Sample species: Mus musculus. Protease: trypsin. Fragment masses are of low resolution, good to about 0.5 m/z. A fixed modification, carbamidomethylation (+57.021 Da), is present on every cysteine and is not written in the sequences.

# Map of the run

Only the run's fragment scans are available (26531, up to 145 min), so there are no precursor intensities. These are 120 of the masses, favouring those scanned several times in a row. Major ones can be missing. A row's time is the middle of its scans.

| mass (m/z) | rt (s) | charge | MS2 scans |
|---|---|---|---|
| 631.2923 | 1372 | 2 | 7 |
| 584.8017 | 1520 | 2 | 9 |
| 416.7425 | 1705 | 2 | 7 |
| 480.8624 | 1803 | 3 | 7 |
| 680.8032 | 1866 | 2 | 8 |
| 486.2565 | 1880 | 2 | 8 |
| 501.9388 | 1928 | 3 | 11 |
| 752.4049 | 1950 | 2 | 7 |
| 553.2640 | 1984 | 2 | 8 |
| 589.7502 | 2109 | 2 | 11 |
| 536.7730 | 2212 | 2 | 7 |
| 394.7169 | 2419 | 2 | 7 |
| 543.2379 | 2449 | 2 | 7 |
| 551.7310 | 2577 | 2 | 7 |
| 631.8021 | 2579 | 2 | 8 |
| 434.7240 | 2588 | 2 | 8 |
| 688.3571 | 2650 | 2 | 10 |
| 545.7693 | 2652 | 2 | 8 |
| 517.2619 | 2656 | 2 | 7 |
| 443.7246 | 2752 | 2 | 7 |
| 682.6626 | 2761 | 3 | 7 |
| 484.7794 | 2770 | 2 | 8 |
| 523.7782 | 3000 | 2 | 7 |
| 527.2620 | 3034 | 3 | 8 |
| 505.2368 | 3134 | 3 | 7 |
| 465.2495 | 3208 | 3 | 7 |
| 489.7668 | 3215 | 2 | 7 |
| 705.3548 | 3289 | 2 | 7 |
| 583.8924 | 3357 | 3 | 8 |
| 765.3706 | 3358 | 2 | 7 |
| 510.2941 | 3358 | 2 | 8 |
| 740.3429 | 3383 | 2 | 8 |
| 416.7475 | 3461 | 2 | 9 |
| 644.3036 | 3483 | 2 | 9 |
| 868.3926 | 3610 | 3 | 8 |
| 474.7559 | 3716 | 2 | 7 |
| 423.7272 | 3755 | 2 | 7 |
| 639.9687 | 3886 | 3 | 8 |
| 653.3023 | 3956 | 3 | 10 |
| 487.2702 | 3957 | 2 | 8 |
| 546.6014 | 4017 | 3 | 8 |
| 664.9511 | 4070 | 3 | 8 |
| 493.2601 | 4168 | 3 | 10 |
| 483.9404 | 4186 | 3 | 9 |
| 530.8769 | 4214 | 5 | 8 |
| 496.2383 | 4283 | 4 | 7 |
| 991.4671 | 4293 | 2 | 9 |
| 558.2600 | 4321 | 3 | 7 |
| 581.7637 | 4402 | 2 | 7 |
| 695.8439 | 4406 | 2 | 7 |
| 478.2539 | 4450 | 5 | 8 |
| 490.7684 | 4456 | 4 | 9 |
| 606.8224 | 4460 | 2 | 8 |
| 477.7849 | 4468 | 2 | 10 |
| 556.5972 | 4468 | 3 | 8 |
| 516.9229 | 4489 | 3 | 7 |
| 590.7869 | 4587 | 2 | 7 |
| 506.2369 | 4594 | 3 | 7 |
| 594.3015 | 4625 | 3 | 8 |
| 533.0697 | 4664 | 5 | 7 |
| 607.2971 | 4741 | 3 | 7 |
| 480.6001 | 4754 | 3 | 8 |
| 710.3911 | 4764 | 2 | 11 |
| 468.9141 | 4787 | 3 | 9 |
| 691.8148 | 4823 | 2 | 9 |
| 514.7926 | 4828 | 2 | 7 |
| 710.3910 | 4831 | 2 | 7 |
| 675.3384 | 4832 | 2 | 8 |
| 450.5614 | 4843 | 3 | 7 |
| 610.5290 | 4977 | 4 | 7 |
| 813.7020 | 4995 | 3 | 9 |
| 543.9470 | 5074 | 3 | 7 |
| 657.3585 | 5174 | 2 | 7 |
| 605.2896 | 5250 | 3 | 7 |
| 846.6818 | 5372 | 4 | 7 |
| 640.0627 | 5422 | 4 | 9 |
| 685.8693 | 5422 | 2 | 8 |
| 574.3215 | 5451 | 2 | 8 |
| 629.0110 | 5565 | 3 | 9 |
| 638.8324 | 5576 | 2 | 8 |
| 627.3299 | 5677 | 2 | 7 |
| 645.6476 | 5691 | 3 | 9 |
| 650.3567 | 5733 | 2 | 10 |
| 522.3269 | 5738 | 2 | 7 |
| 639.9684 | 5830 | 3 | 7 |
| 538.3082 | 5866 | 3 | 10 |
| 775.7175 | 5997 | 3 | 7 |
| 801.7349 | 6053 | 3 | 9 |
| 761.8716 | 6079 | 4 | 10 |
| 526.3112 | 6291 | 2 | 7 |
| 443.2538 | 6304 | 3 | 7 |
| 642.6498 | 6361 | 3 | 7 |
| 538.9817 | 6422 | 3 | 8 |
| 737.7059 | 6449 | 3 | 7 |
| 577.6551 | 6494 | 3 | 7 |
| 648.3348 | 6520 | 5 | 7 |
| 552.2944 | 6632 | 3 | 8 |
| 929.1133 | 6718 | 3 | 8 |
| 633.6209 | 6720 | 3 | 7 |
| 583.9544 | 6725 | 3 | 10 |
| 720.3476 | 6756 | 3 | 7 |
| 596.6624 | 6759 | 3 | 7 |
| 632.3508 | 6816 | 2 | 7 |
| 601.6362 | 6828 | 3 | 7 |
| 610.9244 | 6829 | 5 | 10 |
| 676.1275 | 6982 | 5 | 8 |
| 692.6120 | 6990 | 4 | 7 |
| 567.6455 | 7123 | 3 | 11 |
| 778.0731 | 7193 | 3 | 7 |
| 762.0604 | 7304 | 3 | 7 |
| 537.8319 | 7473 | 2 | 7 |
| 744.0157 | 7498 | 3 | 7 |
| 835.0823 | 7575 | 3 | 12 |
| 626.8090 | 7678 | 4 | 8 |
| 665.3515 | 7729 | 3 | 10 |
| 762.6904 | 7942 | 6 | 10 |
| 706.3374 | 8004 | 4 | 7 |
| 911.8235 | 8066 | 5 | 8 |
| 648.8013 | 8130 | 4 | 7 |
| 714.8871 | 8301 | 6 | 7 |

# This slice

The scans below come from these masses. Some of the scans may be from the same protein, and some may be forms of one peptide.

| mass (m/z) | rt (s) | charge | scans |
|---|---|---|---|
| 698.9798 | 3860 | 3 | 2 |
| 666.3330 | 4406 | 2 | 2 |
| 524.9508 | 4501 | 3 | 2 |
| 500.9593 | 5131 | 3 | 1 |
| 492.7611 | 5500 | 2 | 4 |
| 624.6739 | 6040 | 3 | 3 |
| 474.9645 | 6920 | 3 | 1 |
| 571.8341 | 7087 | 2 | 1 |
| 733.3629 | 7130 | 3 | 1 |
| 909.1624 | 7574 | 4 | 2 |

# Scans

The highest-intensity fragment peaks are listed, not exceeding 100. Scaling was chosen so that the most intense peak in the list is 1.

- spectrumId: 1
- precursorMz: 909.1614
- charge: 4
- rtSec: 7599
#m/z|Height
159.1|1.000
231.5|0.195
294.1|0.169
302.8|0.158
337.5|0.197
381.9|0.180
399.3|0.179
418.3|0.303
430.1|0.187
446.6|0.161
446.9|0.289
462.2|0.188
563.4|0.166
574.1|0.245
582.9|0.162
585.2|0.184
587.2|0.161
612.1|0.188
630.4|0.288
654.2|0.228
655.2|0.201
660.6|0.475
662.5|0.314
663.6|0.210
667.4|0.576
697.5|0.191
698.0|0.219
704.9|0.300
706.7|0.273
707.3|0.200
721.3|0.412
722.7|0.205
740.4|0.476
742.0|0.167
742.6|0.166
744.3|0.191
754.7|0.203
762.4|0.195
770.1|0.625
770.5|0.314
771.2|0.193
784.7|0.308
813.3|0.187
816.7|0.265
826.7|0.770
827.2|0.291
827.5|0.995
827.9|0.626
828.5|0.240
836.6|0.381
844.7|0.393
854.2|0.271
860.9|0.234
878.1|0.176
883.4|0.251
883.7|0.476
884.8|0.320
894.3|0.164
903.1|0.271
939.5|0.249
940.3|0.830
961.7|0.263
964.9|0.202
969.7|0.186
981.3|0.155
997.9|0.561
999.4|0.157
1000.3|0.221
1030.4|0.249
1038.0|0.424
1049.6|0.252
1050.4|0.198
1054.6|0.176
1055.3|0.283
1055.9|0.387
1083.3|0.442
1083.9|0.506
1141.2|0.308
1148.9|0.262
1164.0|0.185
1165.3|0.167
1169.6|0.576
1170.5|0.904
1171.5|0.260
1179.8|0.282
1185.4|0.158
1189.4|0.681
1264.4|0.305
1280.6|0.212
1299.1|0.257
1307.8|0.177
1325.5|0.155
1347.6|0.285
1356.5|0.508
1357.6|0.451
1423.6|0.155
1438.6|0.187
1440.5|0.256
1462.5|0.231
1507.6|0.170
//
Leading candidate: no reliable match

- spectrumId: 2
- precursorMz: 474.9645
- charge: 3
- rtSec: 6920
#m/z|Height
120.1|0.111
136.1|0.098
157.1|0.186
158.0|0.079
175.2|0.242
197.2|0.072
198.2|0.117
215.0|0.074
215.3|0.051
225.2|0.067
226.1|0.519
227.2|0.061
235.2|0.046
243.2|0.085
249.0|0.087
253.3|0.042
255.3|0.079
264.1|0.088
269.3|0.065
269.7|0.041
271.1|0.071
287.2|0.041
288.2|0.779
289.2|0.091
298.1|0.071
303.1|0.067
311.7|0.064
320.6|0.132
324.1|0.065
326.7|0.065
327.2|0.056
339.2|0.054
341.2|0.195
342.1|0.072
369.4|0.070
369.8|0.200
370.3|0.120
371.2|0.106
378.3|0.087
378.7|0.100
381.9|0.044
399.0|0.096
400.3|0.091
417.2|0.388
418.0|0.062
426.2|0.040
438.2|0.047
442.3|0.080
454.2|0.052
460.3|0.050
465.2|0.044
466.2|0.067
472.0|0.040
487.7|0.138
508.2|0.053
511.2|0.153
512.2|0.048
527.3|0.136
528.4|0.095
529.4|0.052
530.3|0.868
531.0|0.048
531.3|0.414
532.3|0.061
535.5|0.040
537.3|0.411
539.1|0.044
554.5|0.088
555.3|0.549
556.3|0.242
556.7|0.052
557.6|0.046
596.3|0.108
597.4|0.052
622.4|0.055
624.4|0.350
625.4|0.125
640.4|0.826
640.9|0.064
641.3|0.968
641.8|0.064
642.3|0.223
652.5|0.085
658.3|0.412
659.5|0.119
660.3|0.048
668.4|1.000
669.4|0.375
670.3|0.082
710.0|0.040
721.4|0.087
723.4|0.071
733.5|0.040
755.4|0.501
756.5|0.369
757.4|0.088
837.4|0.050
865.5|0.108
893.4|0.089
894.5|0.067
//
Leading candidate: AIRLTLPQLEIR
ID confidence: 99%
Peak assignments: a2 or y1-H2O = 157.1, y1 = 175.2, y2 = 288.2, b3 = 341.2, y6++ = 378.7, y3 = 417.2, y3 isotope = 418.0, a5 = 527.3, y4 = 530.3, b5-H2O = 537.3, b5 = 555.3, b5 isotope = 556.3, y5-NH3 = 641.3, y5 = 658.3, y5 isotope = 659.5, b6 = 668.4, b6 isotope = 669.4, y6 = 755.4, b8 = 893.4

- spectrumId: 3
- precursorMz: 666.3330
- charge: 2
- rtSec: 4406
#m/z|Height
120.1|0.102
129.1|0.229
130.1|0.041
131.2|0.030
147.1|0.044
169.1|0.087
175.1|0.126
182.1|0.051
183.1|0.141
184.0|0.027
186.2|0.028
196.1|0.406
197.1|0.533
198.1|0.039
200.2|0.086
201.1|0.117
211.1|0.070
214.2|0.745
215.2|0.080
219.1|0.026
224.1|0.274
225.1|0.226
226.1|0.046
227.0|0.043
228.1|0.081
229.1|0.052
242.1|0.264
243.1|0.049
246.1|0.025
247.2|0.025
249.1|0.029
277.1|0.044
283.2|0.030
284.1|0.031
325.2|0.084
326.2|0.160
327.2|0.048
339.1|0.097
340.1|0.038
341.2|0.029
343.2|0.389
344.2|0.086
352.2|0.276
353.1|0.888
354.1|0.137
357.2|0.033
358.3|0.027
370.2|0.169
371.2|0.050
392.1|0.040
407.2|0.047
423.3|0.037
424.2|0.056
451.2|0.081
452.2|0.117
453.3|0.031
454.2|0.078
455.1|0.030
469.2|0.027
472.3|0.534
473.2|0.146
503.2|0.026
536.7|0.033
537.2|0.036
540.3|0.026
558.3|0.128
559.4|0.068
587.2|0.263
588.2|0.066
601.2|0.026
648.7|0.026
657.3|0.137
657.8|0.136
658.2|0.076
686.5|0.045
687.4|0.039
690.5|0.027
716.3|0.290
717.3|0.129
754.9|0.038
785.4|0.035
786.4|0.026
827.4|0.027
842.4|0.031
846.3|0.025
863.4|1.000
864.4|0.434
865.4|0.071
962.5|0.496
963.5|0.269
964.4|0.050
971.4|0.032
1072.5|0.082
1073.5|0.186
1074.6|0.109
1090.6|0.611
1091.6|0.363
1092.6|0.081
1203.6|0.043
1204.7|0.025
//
Leading candidate: QIQVFEDEPAR
ID confidence: 99%
Peak assignments: F immonium = 120.1, y1 = 175.1, a2 = 214.2, b2-H2O = 224.1, y2-H2O = 228.1, b2 = 242.1, y2 = 246.1, y3-H2O = 325.2, y3-NH3 = 326.2, y3 = 343.2, b3-H2O = 352.2, b3-NH3 = 353.1, b3-NH3 isotope = 354.1, b3 = 370.2, b3 isotope = 371.2, b4-H2O = 451.2, b4-NH3 = 452.2, b4-NH3 isotope = 453.3, y4-H2O = 454.2, b4 = 469.2, y4 = 472.3, y4 isotope = 473.2, y5 = 587.2, y5 isotope = 588.2, p-H2O++ = 657.3, y6 = 716.3, y6 isotope = 717.3, b7-H2O = 842.4, y7-NH3 = 846.3, y7 = 863.4, y7 isotope = 864.4, y8 = 962.5, y8 isotope = 963.5, b8-H2O = 971.4, y9-H2O = 1072.5, y9-NH3 = 1073.5, y9-NH3 isotope = 1074.6, y9 = 1090.6, y9 isotope = 1091.6, y10 = 1203.6, y10 isotope = 1204.7

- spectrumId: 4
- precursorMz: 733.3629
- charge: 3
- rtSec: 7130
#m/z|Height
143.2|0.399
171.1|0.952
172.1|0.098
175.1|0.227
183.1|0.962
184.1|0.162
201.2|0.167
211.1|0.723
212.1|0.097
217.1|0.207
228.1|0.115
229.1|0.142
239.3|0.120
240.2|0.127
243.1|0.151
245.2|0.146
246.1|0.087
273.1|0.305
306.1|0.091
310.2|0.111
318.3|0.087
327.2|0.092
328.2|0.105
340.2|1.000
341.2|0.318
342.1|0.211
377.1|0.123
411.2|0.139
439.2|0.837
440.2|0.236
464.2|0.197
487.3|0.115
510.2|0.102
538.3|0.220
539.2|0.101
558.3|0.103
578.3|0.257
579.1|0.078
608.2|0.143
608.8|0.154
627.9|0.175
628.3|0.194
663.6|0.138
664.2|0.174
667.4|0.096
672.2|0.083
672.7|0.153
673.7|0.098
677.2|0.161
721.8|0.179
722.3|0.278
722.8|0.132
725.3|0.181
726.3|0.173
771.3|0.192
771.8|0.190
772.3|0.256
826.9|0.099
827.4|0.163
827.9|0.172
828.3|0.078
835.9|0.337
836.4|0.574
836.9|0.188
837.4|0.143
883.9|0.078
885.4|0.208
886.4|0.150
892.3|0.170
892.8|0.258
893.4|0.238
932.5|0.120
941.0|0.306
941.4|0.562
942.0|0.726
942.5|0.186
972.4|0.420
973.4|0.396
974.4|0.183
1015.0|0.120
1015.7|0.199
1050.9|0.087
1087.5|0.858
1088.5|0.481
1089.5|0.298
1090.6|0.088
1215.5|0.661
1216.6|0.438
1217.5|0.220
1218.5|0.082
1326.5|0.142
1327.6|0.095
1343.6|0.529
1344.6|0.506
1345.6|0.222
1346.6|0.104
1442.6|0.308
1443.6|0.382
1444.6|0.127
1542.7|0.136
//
Leading candidate: VAFPLEVVQKDSCFNSAMR
ID confidence: 99%
Peak assignments: a2 = 143.2, b2 = 171.1, y1 = 175.1, y2 = 306.1, b3 = 318.3, y3 = 377.1, y4 = 464.2, y5 = 578.3, y5 isotope = 579.1, y10++ = 608.2, y16+++ = 627.9, y11++ = 672.2, y12++ = 722.3, y6 = 725.3, y13++ = 771.3, y14++ = 836.4, y7 = 885.4, y7 isotope = 886.4, y15++ = 892.3, y16++ = 941.4, y8 = 972.4, y17++ = 1015.0, y9 = 1087.5, y9 isotope = 1088.5, y10 = 1215.5, y10 isotope = 1216.6, y11-NH3 = 1326.5, y11-NH3 isotope = 1327.6, y11 = 1343.6, y11 isotope = 1344.6, y12 = 1442.6

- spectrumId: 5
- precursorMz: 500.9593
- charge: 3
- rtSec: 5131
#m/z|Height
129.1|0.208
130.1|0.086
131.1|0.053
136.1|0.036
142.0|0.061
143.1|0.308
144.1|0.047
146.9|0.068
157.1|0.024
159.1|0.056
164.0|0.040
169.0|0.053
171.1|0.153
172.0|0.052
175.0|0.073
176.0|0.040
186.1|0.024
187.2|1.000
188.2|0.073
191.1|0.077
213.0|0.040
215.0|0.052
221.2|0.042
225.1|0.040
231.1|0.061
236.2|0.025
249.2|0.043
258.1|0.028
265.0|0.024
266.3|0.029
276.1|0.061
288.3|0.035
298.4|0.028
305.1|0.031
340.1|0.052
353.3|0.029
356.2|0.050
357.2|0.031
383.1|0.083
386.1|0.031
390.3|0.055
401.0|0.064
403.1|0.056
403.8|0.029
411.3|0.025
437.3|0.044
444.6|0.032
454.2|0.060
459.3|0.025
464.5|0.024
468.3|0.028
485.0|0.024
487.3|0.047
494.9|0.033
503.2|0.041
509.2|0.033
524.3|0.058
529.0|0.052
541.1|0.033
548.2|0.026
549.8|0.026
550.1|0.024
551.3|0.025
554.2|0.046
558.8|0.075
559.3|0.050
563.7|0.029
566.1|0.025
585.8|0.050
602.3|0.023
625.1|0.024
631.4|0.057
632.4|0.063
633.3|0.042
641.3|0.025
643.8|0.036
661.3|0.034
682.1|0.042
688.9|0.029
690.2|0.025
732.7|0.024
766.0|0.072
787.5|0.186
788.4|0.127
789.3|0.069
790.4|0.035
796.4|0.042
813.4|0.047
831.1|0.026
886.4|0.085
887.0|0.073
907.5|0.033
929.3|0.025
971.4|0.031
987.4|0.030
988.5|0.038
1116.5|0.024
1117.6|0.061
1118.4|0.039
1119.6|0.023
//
Leading candidate: TIGLETVGVKINEK
ID confidence: 99%
Peak assignments: y1-H2O = 129.1, a2 = 187.2, y2 = 276.1, y4 = 503.2, y5 = 631.4, y7 = 787.5, y8 = 886.4, y10 = 1116.5

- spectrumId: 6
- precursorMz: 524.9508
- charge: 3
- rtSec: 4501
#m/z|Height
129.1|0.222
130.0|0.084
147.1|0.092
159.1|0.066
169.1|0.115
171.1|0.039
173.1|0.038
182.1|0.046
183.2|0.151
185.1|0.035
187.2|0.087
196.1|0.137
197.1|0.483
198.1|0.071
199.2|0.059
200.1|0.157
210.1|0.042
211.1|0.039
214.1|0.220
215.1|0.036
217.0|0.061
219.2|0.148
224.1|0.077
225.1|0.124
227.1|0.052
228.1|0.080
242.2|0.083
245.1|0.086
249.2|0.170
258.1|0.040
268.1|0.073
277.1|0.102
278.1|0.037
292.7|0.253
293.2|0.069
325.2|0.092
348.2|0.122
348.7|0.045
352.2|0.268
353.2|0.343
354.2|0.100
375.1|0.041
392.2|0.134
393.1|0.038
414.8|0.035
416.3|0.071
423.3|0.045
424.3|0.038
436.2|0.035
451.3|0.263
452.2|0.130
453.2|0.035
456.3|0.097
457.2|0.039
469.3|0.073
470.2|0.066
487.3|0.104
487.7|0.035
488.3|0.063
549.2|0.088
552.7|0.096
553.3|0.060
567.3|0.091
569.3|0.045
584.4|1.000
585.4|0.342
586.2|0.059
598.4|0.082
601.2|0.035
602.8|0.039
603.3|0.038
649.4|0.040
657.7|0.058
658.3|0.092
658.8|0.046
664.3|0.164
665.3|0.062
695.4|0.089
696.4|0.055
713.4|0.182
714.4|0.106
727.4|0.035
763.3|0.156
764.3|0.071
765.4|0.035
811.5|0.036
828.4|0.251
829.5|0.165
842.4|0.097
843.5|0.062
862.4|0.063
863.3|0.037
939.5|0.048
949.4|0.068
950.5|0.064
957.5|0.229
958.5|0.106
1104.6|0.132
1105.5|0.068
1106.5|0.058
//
Against scan 3, this peptide measures about 241.18 Da heavier. The peaks in common include that scan's b2 and b4. Moved by the same mass: that scan's y1 to 416.3 (y3 here), y2 to 487.3 (y4 here), y3 to 584.4 (y5 here), y4 to 713.4 (y6 here), y5 to 828.4 (y7 here).
Leading candidate: QIQVFEDEPARIK
ID confidence: 99%
Peak assignments: y1-H2O = 129.1, y1 = 147.1, a2 = 214.1, b2-H2O = 224.1, b2-NH3 = 225.1, b2 = 242.2, y7+++ = 277.1, y5++ = 292.7, y6-H2O++ = 348.2, b3-H2O = 352.2, b3-NH3 = 353.2, b3-NH3 isotope = 354.2, y7++ = 414.8, y3 = 416.3, b4-H2O = 451.3, b4 = 469.3, y4 = 487.3, y9++ = 552.7, y5-NH3 = 567.3, y5 = 584.4, y5 isotope = 585.4, b5-H2O = 598.4, y6-H2O = 695.4, y6 = 713.4, y6 isotope = 714.4, b6-H2O = 727.4, y7 = 828.4, y7 isotope = 829.5, b7-H2O = 842.4, b7-H2O isotope = 843.5, y8-H2O = 939.5, y8 = 957.5, y8 isotope = 958.5, y9 = 1104.6, y9 isotope = 1105.5

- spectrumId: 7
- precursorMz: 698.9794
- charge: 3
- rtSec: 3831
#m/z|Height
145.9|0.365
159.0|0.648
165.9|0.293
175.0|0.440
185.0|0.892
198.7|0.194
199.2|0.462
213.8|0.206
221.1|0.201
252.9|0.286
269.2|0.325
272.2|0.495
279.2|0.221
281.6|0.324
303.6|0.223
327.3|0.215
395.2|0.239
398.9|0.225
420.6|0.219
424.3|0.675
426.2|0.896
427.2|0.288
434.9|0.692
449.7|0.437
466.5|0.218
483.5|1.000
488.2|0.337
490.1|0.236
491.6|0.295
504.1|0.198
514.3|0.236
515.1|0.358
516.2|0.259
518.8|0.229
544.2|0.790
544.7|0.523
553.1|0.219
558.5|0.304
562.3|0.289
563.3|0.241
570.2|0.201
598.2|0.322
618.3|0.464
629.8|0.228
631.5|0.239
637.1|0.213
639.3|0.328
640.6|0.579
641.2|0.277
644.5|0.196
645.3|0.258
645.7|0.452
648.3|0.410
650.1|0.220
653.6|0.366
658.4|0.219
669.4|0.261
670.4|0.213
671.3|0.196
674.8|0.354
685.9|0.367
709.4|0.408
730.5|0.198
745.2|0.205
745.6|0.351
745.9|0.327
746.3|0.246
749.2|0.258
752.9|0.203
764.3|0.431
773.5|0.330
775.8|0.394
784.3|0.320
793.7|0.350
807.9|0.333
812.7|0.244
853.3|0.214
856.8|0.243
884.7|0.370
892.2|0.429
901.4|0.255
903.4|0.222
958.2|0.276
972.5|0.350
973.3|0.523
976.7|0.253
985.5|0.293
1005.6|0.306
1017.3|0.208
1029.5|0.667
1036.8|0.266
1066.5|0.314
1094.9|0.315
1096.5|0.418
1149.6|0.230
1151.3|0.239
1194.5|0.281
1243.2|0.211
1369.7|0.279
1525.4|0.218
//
Leading candidate: no reliable match

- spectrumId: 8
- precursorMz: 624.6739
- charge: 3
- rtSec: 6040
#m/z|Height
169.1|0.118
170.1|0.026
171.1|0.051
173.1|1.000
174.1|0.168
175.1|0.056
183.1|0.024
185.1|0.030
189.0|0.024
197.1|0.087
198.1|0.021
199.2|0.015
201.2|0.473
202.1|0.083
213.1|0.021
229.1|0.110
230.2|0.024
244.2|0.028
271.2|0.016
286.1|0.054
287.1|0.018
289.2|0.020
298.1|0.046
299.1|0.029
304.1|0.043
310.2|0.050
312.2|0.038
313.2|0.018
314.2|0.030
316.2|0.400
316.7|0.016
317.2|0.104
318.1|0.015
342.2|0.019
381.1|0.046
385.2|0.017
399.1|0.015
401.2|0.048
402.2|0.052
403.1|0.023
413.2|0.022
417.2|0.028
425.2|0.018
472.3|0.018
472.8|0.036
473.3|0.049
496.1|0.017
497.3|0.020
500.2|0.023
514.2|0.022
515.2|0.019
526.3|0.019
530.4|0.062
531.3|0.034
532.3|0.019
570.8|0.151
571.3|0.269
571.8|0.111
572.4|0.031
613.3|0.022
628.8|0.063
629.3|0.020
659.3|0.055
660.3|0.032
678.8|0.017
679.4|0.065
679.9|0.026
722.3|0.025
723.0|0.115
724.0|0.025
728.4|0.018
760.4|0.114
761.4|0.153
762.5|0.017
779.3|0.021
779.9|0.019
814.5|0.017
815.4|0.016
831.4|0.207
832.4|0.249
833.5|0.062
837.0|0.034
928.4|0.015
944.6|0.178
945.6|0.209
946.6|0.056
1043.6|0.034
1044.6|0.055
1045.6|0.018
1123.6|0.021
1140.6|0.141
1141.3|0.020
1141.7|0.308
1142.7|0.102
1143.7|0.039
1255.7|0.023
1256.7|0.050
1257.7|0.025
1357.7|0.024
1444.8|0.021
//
Leading candidate: SLDLSTDPVLATEKINR
ID confidence: 99%
Peak assignments: a2 = 173.1, b2-H2O = 183.1, b2 = 201.2, y2 = 289.2, b3-H2O = 298.1, b3 = 316.2, y3 = 402.2, y8++ = 472.8, y4 = 530.4, y10++ = 571.3, y5 = 659.3, y13++ = 722.3, y6 = 760.4, y7 = 831.4, y8 = 944.6, y9 = 1043.6, y10-NH3 = 1123.6, y10 = 1140.6, y11 = 1255.7

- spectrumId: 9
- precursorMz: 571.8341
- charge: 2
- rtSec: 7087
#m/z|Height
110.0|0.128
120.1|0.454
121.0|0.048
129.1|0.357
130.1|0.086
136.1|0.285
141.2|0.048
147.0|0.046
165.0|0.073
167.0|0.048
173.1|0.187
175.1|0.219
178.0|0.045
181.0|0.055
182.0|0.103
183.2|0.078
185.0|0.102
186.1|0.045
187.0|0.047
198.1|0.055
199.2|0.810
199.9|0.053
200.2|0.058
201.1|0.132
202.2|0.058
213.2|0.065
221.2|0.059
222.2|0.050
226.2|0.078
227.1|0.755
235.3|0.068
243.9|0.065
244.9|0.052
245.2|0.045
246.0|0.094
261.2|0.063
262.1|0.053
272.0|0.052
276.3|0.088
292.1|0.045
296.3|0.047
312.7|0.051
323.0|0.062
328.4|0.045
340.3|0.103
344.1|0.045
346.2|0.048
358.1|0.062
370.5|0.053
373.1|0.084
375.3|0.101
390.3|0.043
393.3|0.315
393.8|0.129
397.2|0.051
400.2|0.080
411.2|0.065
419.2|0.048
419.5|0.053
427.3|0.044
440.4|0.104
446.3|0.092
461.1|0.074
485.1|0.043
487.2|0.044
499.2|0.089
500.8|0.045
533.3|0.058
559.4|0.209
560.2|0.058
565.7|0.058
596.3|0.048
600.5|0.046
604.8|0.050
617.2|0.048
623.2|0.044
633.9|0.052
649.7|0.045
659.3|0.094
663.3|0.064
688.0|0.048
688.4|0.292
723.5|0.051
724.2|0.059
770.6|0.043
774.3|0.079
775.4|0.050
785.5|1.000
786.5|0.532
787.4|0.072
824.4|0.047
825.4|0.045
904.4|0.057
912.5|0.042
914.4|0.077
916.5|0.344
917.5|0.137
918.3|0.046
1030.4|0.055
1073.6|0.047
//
Leading candidate: ILMPELASLR
ID confidence: 99%
Peak assignments: y1 = 175.1, a2 = 199.2, b2 = 227.1, b3-H2O = 340.3, y3 = 375.3, y7++ = 393.3, a4 = 427.3, y4 = 446.3, y5 = 559.4, y5 isotope = 560.2, y6 = 688.4, y7 = 785.5, y7 isotope = 786.5, y8 = 916.5, y8 isotope = 917.5

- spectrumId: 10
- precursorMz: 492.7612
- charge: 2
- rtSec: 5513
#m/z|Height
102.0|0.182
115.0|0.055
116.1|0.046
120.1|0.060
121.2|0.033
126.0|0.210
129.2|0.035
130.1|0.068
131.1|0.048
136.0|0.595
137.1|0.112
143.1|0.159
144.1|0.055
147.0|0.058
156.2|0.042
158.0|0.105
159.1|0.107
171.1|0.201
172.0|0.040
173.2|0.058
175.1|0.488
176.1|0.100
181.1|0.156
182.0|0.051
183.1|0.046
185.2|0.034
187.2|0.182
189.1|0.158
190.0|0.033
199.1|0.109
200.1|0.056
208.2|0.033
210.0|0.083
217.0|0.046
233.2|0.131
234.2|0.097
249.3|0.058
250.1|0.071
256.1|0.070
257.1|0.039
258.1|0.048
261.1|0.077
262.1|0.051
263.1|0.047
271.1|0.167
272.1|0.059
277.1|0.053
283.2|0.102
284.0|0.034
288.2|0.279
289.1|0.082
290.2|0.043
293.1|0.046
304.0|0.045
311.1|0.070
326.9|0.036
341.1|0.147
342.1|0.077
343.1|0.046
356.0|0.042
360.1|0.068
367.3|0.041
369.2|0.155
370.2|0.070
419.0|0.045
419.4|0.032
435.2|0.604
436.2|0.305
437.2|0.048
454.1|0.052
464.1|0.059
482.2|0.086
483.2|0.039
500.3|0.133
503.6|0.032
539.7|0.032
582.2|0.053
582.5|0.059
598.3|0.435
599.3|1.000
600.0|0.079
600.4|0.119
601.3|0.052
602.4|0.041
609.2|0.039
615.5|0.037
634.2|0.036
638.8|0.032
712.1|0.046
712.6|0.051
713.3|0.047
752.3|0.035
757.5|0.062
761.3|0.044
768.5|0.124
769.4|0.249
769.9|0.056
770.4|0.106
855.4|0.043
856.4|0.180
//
Leading candidate: unknown

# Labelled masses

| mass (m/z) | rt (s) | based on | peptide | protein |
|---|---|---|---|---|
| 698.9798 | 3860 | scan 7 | unlabelled | - |
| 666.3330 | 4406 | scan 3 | QIQVFEDEPAR | Il1rap |
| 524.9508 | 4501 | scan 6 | QIQVFEDEPARIK | Il1rap |
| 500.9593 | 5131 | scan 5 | TIGLETVGVKINEK | Txnrd1 |
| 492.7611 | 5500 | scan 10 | unlabelled | - |
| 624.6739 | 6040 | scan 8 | SLDLSTDPVLATEKINR | Agt |
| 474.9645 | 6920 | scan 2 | AIRLTLPQLEIR | Agt |
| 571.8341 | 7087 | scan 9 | ILMPELASLR | Plcb2 |
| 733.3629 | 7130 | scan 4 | VAFPLEVVQKDSCFNSAMR | Il1rap |
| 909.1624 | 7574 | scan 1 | unlabelled | - |

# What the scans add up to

- Scans 2 and 8: 2 peptides of Angiotensinogen (Agt, P11859). These scans cover residues 228-244 and 367-378 of its 477 residues.
- Scans 3, 4 and 6: 3 peptides of Interleukin-1 receptor accessory protein (Il1rap, Q61730). These scans cover residues 34-46 and 125-143 of its 570 residues.